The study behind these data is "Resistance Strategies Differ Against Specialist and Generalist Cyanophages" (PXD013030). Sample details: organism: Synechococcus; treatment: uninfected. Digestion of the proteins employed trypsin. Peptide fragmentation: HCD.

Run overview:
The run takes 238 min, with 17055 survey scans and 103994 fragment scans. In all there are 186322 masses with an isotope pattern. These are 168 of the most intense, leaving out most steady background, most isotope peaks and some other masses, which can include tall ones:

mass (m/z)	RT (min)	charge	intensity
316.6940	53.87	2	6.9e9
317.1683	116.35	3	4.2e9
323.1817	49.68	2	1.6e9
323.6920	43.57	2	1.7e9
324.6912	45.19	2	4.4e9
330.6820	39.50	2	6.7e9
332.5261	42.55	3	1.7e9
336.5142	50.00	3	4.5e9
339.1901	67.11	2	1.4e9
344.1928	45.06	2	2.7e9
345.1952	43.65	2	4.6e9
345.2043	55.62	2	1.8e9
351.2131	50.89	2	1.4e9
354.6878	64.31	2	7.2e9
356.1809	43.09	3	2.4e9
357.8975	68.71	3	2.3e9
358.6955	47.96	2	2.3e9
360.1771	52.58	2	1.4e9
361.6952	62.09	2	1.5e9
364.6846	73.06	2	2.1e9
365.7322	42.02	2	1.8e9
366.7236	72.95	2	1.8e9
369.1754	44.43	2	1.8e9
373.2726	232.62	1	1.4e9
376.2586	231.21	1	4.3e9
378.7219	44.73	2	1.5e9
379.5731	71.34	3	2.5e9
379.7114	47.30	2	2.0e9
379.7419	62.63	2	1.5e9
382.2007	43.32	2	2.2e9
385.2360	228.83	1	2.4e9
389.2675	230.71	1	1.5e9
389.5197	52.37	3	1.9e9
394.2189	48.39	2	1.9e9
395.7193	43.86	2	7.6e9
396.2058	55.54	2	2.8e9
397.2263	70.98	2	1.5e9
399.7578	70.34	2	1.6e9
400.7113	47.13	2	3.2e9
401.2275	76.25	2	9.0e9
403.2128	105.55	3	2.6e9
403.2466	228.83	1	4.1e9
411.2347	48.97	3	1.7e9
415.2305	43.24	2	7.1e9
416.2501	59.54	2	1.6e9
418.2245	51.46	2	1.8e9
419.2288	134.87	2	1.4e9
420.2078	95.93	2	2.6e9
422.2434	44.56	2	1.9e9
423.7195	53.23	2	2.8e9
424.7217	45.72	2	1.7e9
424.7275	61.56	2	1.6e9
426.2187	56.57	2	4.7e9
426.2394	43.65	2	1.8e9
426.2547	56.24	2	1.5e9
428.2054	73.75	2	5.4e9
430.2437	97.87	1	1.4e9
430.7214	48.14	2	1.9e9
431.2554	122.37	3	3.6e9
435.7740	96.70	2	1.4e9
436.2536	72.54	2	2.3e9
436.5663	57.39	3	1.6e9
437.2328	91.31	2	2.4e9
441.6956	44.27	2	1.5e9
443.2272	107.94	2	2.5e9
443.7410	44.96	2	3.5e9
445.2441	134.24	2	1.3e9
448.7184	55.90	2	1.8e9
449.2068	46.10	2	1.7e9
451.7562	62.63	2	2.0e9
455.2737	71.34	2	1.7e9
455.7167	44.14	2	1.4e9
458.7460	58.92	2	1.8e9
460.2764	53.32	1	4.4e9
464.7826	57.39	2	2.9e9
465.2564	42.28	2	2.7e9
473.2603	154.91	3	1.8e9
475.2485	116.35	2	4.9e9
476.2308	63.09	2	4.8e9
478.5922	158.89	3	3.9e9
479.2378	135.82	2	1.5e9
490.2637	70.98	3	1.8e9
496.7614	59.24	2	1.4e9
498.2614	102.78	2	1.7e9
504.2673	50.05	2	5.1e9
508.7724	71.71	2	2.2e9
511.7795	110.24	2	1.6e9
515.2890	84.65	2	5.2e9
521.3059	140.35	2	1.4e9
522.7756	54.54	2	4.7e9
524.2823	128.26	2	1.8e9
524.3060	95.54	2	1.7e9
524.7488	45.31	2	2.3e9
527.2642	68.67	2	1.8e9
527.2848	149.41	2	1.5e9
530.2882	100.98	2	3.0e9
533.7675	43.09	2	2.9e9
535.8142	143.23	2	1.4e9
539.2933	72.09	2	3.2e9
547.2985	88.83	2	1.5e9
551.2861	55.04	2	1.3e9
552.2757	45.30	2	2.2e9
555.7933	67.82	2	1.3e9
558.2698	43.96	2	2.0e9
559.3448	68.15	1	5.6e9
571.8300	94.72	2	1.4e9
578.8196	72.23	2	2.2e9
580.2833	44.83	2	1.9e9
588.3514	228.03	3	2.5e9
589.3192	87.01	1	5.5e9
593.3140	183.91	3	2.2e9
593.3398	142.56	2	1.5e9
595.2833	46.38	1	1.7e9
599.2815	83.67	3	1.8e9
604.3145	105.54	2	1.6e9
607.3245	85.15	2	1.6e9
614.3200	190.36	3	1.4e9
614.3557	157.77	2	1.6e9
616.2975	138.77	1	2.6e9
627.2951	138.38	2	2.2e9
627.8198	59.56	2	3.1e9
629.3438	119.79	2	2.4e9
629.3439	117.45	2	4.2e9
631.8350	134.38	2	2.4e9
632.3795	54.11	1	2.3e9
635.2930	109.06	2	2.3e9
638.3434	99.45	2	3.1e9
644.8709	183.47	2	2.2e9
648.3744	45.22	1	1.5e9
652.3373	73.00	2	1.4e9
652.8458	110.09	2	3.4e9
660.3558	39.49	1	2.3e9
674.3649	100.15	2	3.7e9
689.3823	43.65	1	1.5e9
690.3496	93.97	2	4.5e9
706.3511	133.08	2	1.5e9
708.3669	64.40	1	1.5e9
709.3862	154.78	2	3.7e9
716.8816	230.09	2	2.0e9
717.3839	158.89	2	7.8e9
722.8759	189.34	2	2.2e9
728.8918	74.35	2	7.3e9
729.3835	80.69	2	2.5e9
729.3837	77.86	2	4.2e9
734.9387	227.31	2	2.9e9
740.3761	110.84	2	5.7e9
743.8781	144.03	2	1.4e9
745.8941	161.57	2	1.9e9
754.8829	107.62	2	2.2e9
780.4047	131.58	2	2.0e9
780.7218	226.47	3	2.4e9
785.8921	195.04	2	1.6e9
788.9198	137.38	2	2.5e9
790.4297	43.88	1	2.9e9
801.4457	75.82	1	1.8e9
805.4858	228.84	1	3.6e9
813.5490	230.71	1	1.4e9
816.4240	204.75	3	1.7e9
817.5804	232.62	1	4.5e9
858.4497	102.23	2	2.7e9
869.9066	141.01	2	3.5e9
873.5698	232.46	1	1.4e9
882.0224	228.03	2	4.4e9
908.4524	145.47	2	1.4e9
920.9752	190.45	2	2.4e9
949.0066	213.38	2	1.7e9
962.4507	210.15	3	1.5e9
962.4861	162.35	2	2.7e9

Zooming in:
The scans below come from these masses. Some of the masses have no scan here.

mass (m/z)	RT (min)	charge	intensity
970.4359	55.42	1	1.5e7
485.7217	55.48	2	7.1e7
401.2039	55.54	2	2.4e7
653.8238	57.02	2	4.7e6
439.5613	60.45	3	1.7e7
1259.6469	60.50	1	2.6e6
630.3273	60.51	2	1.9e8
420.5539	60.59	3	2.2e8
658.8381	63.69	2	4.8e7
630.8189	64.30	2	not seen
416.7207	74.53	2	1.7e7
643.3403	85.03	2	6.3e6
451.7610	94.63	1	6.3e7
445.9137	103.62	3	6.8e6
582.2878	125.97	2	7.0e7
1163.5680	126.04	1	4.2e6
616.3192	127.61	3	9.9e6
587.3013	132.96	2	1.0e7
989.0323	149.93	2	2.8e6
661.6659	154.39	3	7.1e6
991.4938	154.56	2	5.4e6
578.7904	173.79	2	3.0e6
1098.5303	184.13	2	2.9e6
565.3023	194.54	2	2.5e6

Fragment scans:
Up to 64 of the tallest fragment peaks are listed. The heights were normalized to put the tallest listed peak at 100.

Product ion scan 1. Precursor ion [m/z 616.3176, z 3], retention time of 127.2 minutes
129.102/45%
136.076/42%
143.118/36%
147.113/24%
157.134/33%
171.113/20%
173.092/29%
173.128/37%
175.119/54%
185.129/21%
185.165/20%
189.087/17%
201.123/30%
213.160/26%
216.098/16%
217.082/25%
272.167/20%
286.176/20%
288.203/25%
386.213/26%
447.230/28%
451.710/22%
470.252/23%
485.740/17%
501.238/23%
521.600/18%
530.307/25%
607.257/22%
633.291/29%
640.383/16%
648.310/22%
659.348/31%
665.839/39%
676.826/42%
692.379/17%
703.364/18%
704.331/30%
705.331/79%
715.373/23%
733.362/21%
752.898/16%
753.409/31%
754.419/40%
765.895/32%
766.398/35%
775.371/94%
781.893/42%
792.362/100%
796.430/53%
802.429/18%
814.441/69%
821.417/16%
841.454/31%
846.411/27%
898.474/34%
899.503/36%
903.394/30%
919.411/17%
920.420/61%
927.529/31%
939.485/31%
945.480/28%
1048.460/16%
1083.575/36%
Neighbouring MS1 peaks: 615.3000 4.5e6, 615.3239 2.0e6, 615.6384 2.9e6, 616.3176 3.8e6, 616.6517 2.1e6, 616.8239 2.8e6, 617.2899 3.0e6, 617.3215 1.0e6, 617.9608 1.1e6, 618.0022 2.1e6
Annotated peaks:
mz,ion
175.119,y1 +R
386.213,y3 +NP
501.238,y4 +D
648.310,y5 +F
705.331,y6 +G
792.362,y7 +S
920.420,y8 +Q
640.383,b6
814.441,b8 +SS
927.529,b9 +I
903.394,y8-NH3
451.710,y8-H2O(2+)
796.430,b8-H2O
Interpretation: LREAGLSSIQSGFDNPR (prob. 99%)

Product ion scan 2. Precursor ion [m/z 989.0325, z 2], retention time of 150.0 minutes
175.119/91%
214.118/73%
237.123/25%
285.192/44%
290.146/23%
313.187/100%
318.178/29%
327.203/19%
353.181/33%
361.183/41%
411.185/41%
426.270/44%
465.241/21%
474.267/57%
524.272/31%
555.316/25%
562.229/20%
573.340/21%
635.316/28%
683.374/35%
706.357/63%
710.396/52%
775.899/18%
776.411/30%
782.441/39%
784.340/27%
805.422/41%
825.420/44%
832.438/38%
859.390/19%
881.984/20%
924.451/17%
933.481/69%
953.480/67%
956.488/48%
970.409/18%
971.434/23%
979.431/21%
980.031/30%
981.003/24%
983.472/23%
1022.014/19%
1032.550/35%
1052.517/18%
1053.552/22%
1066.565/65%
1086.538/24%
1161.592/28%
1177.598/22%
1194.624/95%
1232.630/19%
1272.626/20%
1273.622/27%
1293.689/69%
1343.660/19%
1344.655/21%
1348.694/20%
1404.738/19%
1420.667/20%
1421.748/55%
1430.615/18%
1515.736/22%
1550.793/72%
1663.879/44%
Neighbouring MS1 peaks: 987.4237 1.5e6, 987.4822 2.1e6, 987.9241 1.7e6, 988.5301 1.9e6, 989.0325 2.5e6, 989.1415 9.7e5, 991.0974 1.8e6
Annotated peaks:
mz,ion
175.119,y1 +R
290.146,y2 +D
361.183,y3 +A
474.267,y4 +L
573.340,y5 +V
710.396,y6 +H
825.420,y7 +D
953.480,y8 +Q
1066.565,y9 +L
1194.624,y10 +Q
1293.689,y11 +V
1421.748,y12 +Q
1550.793,y13 +E
775.899,y13(2+)
1663.879,y14 +I
832.438,y14(2+)
881.984,y15(2+) +V
214.118,b3 +AAA
313.187,b4 +V
426.270,b5 +I
555.316,b6 +E
683.374,b7 +Q
782.441,b8 +V
1177.598,y10-NH3
285.192,a4
Interpretation: AAAVIEQVQLQDHVLADR isolated at M+1 (prob. 99%)

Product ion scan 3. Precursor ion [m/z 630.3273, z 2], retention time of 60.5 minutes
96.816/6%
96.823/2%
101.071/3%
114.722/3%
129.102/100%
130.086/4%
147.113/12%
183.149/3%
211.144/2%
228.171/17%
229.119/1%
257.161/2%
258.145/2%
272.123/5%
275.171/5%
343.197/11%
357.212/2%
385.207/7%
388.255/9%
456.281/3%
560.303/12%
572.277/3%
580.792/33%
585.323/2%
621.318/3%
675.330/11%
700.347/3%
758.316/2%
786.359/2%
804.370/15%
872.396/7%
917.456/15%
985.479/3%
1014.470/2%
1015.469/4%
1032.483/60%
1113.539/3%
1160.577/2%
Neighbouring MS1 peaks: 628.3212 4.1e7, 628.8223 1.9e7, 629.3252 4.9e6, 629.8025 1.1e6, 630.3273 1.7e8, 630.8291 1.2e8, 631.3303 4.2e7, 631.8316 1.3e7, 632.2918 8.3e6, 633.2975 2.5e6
Annotated peaks:
mz,ion
147.113,y1 +K
275.171,y2 +Q
388.255,y3 +L
560.303,y5 +GD
675.330,y6 +D
804.370,y7 +E
917.456,y8 +L
1032.483,y9 +D
1160.577,y10 +K
580.792,y10(2+)
228.171,b2 +VK
343.197,b3 +D
456.281,b4 +L
585.323,b5 +E
700.347,b6 +D
872.396,b8 +GD
985.479,b9 +L
1113.539,b10 +Q
129.102,y1-H2O
130.086,y1-NH3
257.161,y2-H2O
258.145,y2-NH3
786.359,y7-H2O
1014.470,y9-H2O
572.277,y10-NH3(2+)
211.144,b2-NH3
621.318,p-H2O(2+)
229.119,int DL
357.212,int KDL
101.071,imm(Q)
Interpretation: VKDLEDGDLQK (prob. 99%)

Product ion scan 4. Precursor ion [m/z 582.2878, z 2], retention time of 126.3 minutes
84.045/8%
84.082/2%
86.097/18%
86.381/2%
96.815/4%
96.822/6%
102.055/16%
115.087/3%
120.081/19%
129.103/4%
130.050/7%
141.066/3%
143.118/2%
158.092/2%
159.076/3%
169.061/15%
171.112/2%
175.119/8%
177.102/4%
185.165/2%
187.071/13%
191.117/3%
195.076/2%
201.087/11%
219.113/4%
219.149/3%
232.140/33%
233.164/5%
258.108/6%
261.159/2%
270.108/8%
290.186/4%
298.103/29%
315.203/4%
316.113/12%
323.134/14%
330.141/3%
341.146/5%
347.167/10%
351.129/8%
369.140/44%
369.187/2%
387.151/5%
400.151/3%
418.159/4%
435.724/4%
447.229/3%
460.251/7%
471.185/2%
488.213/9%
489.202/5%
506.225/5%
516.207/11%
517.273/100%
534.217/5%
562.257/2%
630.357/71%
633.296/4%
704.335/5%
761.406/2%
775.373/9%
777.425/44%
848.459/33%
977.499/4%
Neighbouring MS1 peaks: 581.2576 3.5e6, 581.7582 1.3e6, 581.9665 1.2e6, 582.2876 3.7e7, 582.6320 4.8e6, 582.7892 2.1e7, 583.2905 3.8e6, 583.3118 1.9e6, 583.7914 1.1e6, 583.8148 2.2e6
Annotated peaks:
mz,ion
175.119,y1 +R
232.140,y2 +G
347.167,y3 +D
460.251,y4 +L
517.273,y5 +G
630.357,y6 +I
777.425,y7 +F
848.459,y8 +A
977.499,y9 +E
187.071,b2 +EG
316.113,b3 +E
387.151,b4 +A
534.217,b5 +F
158.092,y1-NH3
330.141,y3-NH3
169.061,b2-H2O
298.103,b3-H2O
369.140,b4-H2O
516.207,b5-H2O
102.055,a1
159.076,a2
506.225,a5
143.118,int IG-CO
171.112,int IG
191.117,int AF-CO
201.087,int EA
219.113,int AF
233.164,int FI-CO
258.108,int GEA
261.159,int FI
84.045,imm(E-H2O)
86.097,imm(L/I)
120.081,imm(F)
Interpretation: EGEAFIGLDGR (prob. 99%)

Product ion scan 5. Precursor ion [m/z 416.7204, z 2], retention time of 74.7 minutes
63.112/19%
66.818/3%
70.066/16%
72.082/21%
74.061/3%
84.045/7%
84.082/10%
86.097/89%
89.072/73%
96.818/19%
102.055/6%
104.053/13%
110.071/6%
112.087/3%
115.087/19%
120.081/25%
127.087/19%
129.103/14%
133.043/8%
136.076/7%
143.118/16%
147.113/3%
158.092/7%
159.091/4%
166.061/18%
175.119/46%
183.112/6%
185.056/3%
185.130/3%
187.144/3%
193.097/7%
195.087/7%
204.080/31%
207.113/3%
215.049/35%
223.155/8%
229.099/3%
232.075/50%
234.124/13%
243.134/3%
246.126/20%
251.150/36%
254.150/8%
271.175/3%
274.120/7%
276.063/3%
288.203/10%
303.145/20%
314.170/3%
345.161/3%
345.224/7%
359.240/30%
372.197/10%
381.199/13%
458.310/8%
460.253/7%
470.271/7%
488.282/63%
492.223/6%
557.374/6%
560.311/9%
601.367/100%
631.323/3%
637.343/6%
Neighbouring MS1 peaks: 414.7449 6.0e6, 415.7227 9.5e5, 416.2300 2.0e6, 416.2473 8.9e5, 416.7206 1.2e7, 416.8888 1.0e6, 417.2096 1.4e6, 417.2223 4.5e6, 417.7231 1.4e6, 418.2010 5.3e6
Annotated peaks:
mz,ion
175.119,y1 +R
288.203,y2 +L
359.240,y3 +A
488.282,y4 +E
601.367,y5 +L
381.199,y6(2+) +C[+57.0215]
232.075,b2 +AC[+57.0215]
345.161,b3 +L
158.092,y1-NH3
271.175,y2-NH3
470.271,y4-H2O
372.197,y6-H2O(2+)
204.080,a2
185.130,int AL
243.134,int LE
246.126,int C[+57.0215]L-CO
274.120,int C[+57.0215]L
314.170,int LEA
84.045,imm(E-H2O)
86.097,imm(L/I)
102.055,imm(E)
112.087,imm(R-NH3)
133.043,imm(C(cam))
Interpretation: AC[+57.0215]LEALR (prob. 99%)

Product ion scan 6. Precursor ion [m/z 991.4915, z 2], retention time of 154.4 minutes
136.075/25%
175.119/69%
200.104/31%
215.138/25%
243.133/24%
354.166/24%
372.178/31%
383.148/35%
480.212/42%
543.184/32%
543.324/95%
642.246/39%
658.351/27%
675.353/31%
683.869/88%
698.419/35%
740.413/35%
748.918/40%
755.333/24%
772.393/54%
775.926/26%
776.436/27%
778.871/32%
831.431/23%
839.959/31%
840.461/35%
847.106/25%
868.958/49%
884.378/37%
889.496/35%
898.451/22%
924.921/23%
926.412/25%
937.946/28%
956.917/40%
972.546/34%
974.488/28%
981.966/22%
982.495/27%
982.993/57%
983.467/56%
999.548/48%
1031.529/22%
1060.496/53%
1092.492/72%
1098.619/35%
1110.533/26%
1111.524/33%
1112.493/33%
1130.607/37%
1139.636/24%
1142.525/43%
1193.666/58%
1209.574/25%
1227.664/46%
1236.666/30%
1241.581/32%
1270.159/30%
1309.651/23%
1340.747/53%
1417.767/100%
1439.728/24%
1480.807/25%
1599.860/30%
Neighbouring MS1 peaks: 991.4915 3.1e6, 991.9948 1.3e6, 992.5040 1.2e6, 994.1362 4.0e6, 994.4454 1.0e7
Annotated peaks:
mz,ion
175.119,y1 +R
543.324,y5
658.351,y6 +D
999.548,y9 +EVI
1098.619,y10 +V
1227.664,y11 +E
1340.747,y12 +L
1599.860,y14 +C[+57.0215]V
868.958,y15(2+) +H
383.148,b3 +MNH
543.184,b4 +C[+57.0215]
642.246,b5 +V
755.333,b6 +L
884.378,b7 +E
1112.493,b9 +VE
982.495,p-H2O(2+)
982.993,p-NH3(2+)
Interpretation: MNHC[+57.0215]VLEVEVIDAPTVR (prob. 99%)

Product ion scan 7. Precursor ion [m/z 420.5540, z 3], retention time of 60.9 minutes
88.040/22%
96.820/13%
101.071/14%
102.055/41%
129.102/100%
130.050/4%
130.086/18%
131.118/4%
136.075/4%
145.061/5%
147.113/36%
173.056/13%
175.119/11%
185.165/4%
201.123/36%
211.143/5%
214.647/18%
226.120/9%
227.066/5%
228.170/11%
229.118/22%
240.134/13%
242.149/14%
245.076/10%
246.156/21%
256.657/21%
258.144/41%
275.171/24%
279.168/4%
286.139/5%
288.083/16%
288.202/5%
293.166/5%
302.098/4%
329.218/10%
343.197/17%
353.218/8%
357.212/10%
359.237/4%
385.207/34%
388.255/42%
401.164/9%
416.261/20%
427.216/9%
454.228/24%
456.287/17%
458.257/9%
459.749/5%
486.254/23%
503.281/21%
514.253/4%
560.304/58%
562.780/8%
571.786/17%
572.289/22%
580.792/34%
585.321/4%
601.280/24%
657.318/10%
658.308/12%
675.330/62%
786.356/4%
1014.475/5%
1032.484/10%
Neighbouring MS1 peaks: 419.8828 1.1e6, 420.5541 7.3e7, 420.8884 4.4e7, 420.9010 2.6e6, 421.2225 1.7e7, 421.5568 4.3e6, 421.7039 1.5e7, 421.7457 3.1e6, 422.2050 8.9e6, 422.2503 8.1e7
Same neutral mass as scan 3, at another charge and at about the same time. Recurring here: scan 3's b5, y1, y2, y3, y5, y6, y9 and y10(2+).
Annotated peaks:
mz,ion
147.113,y1 +K
275.171,y2 +Q
388.255,y3 +L
503.281,y4 +D
560.304,y5 +G
675.330,y6 +D
1032.484,y9 +DLE
580.792,y10(2+) +K
228.170,b2 +VK
343.197,b3 +D
585.321,b5 +LE
293.166,b5(2+)
129.102,y1-H2O
130.086,y1-NH3
258.144,y2-NH3
486.254,y4-NH3
657.318,y6-H2O
658.308,y6-NH3
786.356,y7-H2O
1014.475,y9-H2O
571.786,y10-H2O(2+)
211.143,b2-NH3
145.061,int DG-CO
173.056,int DG
201.123,int DL-CO
227.066,int ED-H2O
229.118,int DL
242.149,int LQ
245.076,int ED
286.139,int GDL
288.083,int DGD
302.098,int EDG
357.212,int KDL
401.164,int DGDL
88.040,imm(D)
101.071,imm(Q)
102.055,imm(E)
572.289,y10-H2O(2+) 13C
Interpretation: VKDLEDGDLQK (prob. 99%)

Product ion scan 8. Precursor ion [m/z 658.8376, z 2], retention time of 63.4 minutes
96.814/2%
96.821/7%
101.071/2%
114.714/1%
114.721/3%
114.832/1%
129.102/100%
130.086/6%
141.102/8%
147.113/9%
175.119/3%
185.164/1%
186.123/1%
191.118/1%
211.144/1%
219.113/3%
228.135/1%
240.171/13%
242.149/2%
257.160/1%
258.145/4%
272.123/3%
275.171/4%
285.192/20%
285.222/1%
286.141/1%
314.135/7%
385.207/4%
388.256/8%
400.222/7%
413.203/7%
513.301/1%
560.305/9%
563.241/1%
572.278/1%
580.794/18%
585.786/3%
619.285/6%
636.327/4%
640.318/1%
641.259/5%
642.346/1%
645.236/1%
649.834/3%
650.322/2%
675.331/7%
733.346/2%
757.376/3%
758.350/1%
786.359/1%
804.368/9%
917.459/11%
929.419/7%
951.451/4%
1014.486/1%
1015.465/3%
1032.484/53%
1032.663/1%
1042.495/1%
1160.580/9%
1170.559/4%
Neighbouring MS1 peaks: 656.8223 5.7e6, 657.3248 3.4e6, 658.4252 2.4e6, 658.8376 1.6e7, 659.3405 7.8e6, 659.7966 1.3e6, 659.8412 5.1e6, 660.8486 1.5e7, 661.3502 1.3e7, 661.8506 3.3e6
Compared with scan 7, the neutral mass is about 57.02 Da heavier. The peaks in common include scan 7's y1, y2, y3, y5, y6, y9 and y10(2+). Moved by the same mass: scan 7's b2 to 285.192, b3 to 400.222, b5 to 642.346.
Annotated peaks:
mz,ion
147.113,y1 +K
275.171,y2 +Q
388.256,y3 +L
560.305,y5 +GD
675.331,y6 +D
804.368,y7 +E
917.459,y8 +L
1032.484,y9 +D
1160.580,y10 +K
580.794,y10(2+)
285.192,b2 +[+57.0215]-VK
400.222,b3 +D
513.301,b4 +L
642.346,b5 +E
757.376,b6 +D
929.419,b8 +GD
1170.559,b10 +LQ
585.786,b10(2+)
130.086,y1-NH3
257.160,y2-H2O
258.145,y2-NH3
786.359,y7-H2O
1015.465,y9-NH3
572.278,y10-NH3(2+)
129.102,a1
649.834,p-H2O(2+)
650.322,p-NH3(2+)
242.149,int LQ
286.141,int GDL
101.071,imm(Q)
Interpretation: [+57.0215]-VKDLEDGDLQK (prob. 65%); else another sequence or form (prob. 35%)

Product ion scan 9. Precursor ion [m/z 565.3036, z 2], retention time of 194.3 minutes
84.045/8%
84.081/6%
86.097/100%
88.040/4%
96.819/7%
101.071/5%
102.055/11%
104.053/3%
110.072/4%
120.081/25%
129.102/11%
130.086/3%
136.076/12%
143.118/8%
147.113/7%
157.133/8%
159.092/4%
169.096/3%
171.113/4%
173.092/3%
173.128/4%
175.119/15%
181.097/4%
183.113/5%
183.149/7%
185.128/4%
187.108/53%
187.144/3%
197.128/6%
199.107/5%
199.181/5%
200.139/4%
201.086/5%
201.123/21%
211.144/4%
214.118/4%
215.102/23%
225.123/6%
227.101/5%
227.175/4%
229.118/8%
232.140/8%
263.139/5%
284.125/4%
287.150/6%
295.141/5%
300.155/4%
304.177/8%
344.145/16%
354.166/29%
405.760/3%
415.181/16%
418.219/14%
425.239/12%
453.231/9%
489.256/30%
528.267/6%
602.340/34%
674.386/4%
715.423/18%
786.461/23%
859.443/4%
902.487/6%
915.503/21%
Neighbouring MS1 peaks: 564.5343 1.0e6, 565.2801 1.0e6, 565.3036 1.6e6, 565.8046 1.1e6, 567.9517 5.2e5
Annotated peaks:
mz,ion
175.119,y1 +R
232.140,y2 +G
418.219,y3 +W
489.256,y4 +A
602.340,y5 +L
715.423,y6 +L
786.461,y7 +A
915.503,y8 +E
215.102,b2 +DV
344.145,b3 +E
415.181,b4 +A
528.267,b5 +L
88.040,a1
187.108,a2
157.133,int AL-CO
173.092,int EA-CO
185.128,int AL
199.181,int LL-CO
201.086,int EA
201.123,int VE-CO
227.175,int LL
229.118,int VE
300.155,int VEA
84.045,imm(E-H2O)
86.097,imm(L/I)
102.055,imm(E)
159.092,imm(W)
Interpretation: DVEALLAWGR (prob. 99%)

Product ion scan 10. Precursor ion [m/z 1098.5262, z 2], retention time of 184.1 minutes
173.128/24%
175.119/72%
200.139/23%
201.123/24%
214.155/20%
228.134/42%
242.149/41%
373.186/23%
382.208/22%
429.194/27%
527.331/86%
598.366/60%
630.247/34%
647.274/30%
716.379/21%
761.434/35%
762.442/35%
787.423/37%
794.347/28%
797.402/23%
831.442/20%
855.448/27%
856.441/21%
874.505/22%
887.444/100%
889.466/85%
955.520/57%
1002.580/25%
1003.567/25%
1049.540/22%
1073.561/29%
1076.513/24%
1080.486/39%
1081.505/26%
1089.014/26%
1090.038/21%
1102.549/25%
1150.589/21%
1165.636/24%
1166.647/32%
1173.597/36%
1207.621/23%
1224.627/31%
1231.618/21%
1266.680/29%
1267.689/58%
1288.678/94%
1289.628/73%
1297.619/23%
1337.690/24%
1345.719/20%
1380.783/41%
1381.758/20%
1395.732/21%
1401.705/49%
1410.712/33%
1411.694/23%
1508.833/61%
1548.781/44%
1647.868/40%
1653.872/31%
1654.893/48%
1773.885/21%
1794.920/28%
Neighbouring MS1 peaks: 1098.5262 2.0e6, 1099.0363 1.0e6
Annotated peaks: no ion series assigned
Interpretation: not identified

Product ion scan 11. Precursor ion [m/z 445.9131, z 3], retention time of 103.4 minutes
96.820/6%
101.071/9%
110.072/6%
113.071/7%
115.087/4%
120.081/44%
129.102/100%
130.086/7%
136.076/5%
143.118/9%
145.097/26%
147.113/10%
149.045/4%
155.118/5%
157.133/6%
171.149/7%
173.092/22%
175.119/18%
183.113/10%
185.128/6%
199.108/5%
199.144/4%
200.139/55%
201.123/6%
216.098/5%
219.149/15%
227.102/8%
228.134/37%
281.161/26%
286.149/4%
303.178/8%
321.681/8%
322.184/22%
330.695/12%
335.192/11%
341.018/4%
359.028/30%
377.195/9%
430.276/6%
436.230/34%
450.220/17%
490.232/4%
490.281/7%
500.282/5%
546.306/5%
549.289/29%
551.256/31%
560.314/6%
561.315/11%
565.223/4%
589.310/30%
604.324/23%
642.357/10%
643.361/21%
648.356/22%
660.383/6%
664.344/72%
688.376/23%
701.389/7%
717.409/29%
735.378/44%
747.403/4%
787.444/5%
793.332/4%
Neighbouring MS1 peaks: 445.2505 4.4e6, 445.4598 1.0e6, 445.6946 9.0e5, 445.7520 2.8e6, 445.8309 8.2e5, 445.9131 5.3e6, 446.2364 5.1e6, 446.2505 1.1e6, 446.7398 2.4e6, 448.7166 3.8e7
Annotated peaks:
mz,ion
147.113,y1 +K
335.192,y3 +ST
450.220,y4 +D
549.289,y5 +V
648.356,y6 +V
589.310,b5
688.376,b6 +V
787.444,b7 +V
129.102,y1-H2O
130.086,y1-NH3
286.149,b5-H2O(2+)
561.315,a5
660.383,a6
120.081,imm(F)
Interpretation: ADRFVVVVDSTK (prob. 99%)

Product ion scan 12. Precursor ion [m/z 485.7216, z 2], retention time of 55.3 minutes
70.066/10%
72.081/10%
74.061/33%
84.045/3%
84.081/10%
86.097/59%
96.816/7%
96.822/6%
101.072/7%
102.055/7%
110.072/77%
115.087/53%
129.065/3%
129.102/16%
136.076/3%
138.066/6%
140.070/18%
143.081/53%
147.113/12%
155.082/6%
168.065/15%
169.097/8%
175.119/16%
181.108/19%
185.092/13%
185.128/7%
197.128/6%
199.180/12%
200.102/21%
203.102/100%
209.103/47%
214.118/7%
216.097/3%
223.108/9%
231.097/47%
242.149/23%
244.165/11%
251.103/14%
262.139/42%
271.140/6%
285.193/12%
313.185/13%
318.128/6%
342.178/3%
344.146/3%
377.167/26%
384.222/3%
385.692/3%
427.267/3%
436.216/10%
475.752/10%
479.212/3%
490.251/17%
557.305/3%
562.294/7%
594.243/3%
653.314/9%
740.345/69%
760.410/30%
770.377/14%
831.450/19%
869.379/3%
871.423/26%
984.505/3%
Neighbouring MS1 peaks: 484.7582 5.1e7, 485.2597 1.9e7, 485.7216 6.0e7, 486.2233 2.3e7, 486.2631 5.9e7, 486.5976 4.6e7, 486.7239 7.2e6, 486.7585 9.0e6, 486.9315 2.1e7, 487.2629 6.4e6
Annotated peaks:
mz,ion
147.113,y1 +K
262.139,y2 +D
377.167,y3 +D
490.251,y4 +I
653.314,y5 +Y
740.345,y6 +S
231.097,b2 +TE
318.128,b3 +S
129.102,y1-H2O
74.061,a1
203.102,a2
344.146,int IDD
479.212,int SYID
84.045,imm(E-H2O)
84.081,imm(K-NH3)
86.097,imm(L/I)
102.055,imm(E)
136.076,imm(Y)
Interpretation: TESYIDDK (prob. 99%)

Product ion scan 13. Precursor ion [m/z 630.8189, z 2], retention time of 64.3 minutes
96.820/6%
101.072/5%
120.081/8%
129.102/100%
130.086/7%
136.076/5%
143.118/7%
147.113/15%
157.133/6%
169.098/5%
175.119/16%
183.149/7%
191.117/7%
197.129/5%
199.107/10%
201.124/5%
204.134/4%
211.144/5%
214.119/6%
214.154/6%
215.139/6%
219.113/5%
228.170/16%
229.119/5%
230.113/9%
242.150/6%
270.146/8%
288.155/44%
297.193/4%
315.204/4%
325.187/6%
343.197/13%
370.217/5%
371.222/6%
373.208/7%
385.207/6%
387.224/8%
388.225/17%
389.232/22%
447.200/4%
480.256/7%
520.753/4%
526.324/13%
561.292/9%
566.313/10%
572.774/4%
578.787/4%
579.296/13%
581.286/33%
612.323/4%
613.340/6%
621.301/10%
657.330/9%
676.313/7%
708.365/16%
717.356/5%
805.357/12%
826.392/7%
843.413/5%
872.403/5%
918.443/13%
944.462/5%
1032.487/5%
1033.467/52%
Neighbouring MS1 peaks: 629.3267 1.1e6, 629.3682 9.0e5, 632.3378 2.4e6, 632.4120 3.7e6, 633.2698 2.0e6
Compared with scan 7, the neutral mass is about 0.98 Da heavier. The peaks in common include that scan's b2, b3 and y1. Shifted by that mass, divided by the ion's charge: that scan's y5 to 561.292, y6 to 676.313, y9 to 1033.467, y10(2+) to 581.286.
Annotated peaks:
mz,ion
147.113,y1 +K
561.292,y5
676.313,y6 +D
805.357,y7 +E
918.443,y8 +L
1033.467,y9 +D
581.286,y10(2+) +K
228.170,b2 +VK
343.197,b3 +D
872.403,b8
129.102,y1-H2O
130.086,y1-NH3
572.774,y10-NH3(2+)
211.144,b2-NH3
325.187,b3-H2O
315.204,a3
Interpretation: VKDLEDGDLQ[+0.9840]K (prob. 98%)

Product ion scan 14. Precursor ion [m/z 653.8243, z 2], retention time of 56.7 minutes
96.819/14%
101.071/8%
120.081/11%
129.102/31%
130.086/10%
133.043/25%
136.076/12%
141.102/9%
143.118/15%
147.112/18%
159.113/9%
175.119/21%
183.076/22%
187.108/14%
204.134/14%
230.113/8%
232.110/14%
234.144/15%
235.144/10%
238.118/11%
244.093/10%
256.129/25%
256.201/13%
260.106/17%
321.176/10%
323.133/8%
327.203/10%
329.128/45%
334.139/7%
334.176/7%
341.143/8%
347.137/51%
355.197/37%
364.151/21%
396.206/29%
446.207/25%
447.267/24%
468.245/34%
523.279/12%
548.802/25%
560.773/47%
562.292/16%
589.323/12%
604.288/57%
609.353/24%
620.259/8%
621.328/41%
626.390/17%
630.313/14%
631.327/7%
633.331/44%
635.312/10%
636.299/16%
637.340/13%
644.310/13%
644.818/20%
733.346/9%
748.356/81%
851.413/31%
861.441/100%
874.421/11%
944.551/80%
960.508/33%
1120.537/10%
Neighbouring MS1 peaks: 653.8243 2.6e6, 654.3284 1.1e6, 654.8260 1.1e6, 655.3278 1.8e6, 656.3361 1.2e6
Annotated peaks:
mz,ion
147.112,y1 +K
447.267,y4 +SGR
562.292,y5 +D
633.331,y6 +A
748.356,y7 +D
861.441,y8 +I
960.508,y9 +V
1120.537,y10 +C[+57.0215]
560.773,y10(2+)
604.288,y11(2+) +S
187.108,b2 +VS
347.137,b3 +C[+57.0215]
446.207,b4 +V
129.102,y1-H2O
130.086,y1-NH3
329.128,b3-H2O
159.113,a2
644.818,p-H2O(2+)
232.110,int C[+57.0215]V-CO
260.106,int C[+57.0215]V
133.043,imm(C(cam))
Interpretation: VSC[+57.0215]VIDADSGRK (prob. 99%)

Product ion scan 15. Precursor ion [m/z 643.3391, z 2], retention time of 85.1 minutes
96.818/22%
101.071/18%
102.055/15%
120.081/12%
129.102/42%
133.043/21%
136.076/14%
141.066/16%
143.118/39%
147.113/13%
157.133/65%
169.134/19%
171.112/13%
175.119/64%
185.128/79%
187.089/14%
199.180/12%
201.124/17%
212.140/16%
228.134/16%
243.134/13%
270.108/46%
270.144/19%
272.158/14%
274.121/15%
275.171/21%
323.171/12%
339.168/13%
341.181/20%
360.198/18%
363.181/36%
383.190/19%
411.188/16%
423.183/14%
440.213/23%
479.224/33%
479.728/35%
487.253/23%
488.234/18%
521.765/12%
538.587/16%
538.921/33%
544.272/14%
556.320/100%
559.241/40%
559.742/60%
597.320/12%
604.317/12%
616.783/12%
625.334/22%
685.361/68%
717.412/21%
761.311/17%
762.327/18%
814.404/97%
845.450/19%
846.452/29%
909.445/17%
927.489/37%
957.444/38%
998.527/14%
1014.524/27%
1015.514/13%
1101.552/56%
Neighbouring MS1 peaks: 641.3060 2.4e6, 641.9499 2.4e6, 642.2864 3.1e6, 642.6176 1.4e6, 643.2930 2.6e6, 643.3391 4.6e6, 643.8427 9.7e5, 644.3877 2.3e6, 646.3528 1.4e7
Annotated peaks:
mz,ion
175.119,y1 +R
360.198,y3 +GQ
556.320,y5 +PV
685.361,y6 +E
814.404,y7 +E
927.489,y8 +L
1014.524,y9 +S
1101.552,y10 +S
185.128,b2 +LA
272.158,b3 +S
341.181,b4-H2O
157.133,a2
383.190,int EPVG
101.071,imm(Q)
102.055,imm(E)
Interpretation: LASSLEEPVGQR (prob. 99%)

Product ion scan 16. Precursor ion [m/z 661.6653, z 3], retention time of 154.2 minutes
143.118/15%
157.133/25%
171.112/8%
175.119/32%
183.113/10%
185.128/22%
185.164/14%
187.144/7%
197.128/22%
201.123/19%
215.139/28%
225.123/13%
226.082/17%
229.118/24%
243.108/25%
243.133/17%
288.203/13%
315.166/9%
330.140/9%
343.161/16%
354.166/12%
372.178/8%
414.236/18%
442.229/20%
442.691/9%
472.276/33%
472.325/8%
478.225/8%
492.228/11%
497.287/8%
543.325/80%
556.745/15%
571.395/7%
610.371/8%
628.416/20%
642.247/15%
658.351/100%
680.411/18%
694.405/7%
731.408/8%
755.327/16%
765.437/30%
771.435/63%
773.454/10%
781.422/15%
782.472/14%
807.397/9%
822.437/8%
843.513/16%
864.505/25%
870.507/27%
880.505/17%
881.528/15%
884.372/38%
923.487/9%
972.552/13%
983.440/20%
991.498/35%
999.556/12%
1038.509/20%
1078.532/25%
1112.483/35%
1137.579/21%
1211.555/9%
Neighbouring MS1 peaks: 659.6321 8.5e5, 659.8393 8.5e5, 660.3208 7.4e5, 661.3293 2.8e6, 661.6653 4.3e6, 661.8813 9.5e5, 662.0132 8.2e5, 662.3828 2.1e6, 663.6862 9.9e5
Annotated peaks:
mz,ion
175.119,y1 +R
543.325,y5
658.351,y6 +D
771.435,y7 +I
870.507,y8 +V
999.556,y9 +E
642.247,b5
755.327,b6 +L
884.372,b7 +E
442.691,b7(2+)
983.440,b8 +V
492.228,b8(2+)
1112.483,b9 +E
556.745,b9(2+)
1211.555,b10 +V
991.498,p(2+)
Interpretation: MNHC[+57.0215]VLEVEVIDAPTVR isolated at M+1 (prob. 99%)

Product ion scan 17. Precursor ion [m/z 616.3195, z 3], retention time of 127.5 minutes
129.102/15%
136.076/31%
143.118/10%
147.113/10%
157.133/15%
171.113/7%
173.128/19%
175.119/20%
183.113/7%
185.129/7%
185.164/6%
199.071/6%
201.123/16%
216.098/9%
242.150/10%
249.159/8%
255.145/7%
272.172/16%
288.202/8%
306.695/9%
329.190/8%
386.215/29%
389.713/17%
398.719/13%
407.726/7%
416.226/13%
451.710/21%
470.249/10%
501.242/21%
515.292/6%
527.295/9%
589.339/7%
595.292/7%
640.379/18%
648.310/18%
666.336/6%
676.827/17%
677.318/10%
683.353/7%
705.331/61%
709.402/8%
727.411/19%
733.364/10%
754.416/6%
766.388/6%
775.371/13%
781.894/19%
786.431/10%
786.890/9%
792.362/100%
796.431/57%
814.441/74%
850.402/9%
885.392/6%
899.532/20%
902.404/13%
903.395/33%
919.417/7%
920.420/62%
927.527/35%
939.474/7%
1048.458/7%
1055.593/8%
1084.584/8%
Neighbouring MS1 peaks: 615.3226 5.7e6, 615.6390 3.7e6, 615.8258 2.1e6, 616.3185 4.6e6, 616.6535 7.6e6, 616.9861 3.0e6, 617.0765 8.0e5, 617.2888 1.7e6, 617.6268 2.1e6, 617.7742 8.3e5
The same precursor as scan 1 and at about the same time. The peaks in common include scan 1's b9, y1, y3, y4, y5, y6, y7 and y8.
Annotated peaks:
mz,ion
175.119,y1 +R
272.172,y2 +P
386.215,y3 +N
501.242,y4 +D
648.310,y5 +F
705.331,y6 +G
792.362,y7 +S
920.420,y8 +Q
527.295,b5
640.379,b6 +L
727.411,b7 +S
814.441,b8 +S
407.726,b8(2+)
927.527,b9 +I
1055.593,b10 +Q
255.145,y2-NH3
902.404,y8-H2O
903.395,y8-NH3
451.710,y8-H2O(2+)
709.402,b7-H2O
796.431,b8-H2O
398.719,b8-H2O(2+)
899.532,a9
143.118,int GL-CO
171.113,int GL
173.128,int LS-CO
183.113,int LS-H2O
201.123,int LS
216.098,int QS
242.150,int IQ
Interpretation: LREAGLSSIQSGFDNPR (prob. 99%)

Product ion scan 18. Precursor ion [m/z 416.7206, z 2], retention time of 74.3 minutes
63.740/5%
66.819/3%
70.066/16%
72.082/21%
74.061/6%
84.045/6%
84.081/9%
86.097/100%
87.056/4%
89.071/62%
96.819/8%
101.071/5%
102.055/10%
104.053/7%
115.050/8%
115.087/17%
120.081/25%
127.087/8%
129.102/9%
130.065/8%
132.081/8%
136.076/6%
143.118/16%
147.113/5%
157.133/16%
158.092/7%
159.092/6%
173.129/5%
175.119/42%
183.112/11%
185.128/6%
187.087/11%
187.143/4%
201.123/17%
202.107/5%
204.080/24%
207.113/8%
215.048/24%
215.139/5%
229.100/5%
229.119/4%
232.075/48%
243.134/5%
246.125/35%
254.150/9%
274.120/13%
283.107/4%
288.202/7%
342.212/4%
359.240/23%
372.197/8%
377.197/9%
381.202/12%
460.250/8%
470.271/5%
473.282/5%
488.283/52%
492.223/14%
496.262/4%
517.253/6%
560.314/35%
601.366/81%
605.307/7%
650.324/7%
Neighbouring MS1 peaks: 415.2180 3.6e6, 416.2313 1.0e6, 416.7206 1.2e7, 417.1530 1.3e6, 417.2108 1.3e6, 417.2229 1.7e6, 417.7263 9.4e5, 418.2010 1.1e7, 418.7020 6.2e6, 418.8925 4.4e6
Same precursor as scan 5 and at about the same time. The peaks in common include scan 5's b2, y1, y2, y3, y4, y5 and y6(2+).
Annotated peaks:
mz,ion
175.119,y1 +R
288.202,y2 +L
359.240,y3 +A
488.283,y4 +E
601.366,y5 +L
381.202,y6(2+) +C[+57.0215]
232.075,b2 +AC[+57.0215]
158.092,y1-NH3
342.212,y3-NH3
470.271,y4-H2O
372.197,y6-H2O(2+)
204.080,a2
157.133,int AL-CO
185.128,int AL
215.139,int LE-CO
243.134,int LE
246.125,int C[+57.0215]L-CO
274.120,int C[+57.0215]L
84.045,imm(E-H2O)
86.097,imm(L/I)
102.055,imm(E)
Interpretation: AC[+57.0215]LEALR (prob. 99%)

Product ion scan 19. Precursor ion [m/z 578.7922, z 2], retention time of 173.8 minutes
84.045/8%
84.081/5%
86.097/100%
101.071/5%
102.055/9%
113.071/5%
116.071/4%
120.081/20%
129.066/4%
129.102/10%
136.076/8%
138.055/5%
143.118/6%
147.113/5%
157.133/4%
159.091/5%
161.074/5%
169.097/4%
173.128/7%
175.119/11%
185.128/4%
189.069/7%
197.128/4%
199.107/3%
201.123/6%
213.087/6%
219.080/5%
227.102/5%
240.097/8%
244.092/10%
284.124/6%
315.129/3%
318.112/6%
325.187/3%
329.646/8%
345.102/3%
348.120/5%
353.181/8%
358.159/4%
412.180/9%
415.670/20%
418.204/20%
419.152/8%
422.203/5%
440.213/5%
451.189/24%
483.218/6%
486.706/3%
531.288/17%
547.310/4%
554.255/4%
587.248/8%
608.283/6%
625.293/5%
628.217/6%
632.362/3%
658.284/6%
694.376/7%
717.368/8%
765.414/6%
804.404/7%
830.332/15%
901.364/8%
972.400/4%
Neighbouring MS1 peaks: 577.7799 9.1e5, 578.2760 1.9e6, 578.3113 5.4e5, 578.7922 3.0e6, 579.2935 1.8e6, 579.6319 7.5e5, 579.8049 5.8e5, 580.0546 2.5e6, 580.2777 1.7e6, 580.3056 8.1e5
Annotated peaks:
mz,ion
175.119,y1 +R
418.204,y4 +GAD
531.288,y5 +L
717.368,y6 +W
804.404,y7 +S
240.097,b2 +[-17.0265]-QQ
353.181,b3 +L
440.213,b4 +S
422.203,b4-H2O
608.283,b5-H2O
84.045,a1
325.187,a3
244.092,int GAD
86.097,imm(L/I)
101.071,imm(Q)
159.091,imm(W)
Interpretation: [-17.0265]-QQLSWLGADR (prob. 99%)

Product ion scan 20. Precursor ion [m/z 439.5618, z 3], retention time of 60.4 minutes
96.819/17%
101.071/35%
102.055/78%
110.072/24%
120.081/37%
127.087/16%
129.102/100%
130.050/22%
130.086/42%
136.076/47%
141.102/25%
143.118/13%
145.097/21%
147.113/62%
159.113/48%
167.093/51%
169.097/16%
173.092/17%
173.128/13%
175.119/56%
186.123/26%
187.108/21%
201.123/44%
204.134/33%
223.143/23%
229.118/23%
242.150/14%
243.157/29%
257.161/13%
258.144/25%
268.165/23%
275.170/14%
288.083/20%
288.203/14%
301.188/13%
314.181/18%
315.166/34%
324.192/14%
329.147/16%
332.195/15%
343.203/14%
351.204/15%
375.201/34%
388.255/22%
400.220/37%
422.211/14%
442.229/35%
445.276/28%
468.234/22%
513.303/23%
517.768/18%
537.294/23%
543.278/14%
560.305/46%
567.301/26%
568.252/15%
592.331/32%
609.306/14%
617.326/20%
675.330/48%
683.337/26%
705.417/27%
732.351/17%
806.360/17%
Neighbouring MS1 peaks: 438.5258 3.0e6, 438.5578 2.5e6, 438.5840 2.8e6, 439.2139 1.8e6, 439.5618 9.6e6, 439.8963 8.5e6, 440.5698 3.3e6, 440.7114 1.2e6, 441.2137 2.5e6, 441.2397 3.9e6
Annotated peaks:
mz,ion
147.113,y1 +K
275.170,y2 +Q
388.255,y3 +L
560.305,y5 +GD
675.330,y6 +D
400.220,b3 +[+57.0215]-VKD
513.303,b4 +L
130.086,y1-NH3
257.161,y2-H2O
258.144,y2-NH3
543.278,y5-NH3
268.165,b2-NH3
129.102,a1
288.083,int DGD
101.071,imm(Q)
102.055,imm(E)
Interpretation: [+57.0215]-VKDLEDGDLQK (prob. 35%); else VK[+57.0215]DLEDGDLQK (prob. 30%); else VKD[+57.0215]LEDGDLQK (prob. 5%); else another sequence or form (prob. 30%)

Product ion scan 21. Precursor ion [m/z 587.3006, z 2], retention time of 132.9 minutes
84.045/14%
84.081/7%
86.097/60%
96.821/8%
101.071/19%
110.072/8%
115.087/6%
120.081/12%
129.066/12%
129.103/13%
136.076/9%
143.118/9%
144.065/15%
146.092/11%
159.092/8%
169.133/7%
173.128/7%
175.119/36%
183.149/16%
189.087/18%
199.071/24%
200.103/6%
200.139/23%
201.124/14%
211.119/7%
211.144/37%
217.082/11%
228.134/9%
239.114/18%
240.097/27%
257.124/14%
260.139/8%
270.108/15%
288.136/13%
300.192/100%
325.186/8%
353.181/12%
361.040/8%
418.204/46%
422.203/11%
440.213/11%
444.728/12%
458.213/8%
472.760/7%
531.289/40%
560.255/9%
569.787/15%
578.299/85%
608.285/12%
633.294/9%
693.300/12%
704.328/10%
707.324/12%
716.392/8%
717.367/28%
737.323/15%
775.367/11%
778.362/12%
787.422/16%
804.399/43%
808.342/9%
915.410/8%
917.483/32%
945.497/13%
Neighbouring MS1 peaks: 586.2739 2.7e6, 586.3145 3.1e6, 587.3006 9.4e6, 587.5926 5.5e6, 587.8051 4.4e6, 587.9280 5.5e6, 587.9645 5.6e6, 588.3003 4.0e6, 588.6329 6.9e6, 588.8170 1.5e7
Compared with scan 19, the neutral mass is about 17.02 Da heavier. Shared peaks include that scan's y1, y4, y5, y6 and y7.
Annotated peaks:
mz,ion
175.119,y1 +R
418.204,y4 +GAD
531.289,y5 +L
717.367,y6 +W
804.399,y7 +S
917.483,y8 +L
257.124,b2 +QQ
239.114,b2-H2O
240.097,b2-NH3
353.181,b3-NH3
440.213,b4-NH3
101.071,a1
578.299,p-H2O(2+)
129.066,int GA
173.128,int LS-CO
201.124,int LS
84.045,imm(Q-NH3)
86.097,imm(L/I)
159.092,imm(W)
Interpretation: QQLSWLGADR (prob. 90%)

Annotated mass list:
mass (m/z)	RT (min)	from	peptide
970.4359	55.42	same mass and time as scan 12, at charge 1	TESYIDDK
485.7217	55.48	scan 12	TESYIDDK
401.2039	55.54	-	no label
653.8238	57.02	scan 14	VSC[+57.0215]VIDADSGRK
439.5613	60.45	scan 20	[+57.0215]-VKDLEDGDLQK (only a guess)
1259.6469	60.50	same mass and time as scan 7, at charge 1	VKDLEDGDLQK
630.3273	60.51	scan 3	VKDLEDGDLQK
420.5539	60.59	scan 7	VKDLEDGDLQK
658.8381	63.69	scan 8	[+57.0215]-VKDLEDGDLQK (uncertain)
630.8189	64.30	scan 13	VKDLEDGDLQ[+0.9840]K
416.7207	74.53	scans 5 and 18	AC[+57.0215]LEALR
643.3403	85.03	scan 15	LASSLEEPVGQR
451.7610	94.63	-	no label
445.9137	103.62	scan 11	ADRFVVVVDSTK
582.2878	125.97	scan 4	EGEAFIGLDGR
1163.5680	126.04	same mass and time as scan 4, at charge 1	EGEAFIGLDGR
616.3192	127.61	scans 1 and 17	LREAGLSSIQSGFDNPR
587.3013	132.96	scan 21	QQLSWLGADR
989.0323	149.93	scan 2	AAAVIEQVQLQDHVLADR isolated at M+1
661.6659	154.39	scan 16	MNHC[+57.0215]VLEVEVIDAPTVR isolated at M+1
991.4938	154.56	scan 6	MNHC[+57.0215]VLEVEVIDAPTVR
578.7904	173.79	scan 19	[-17.0265]-QQLSWLGADR
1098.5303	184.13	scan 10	no label
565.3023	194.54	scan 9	DVEALLAWGR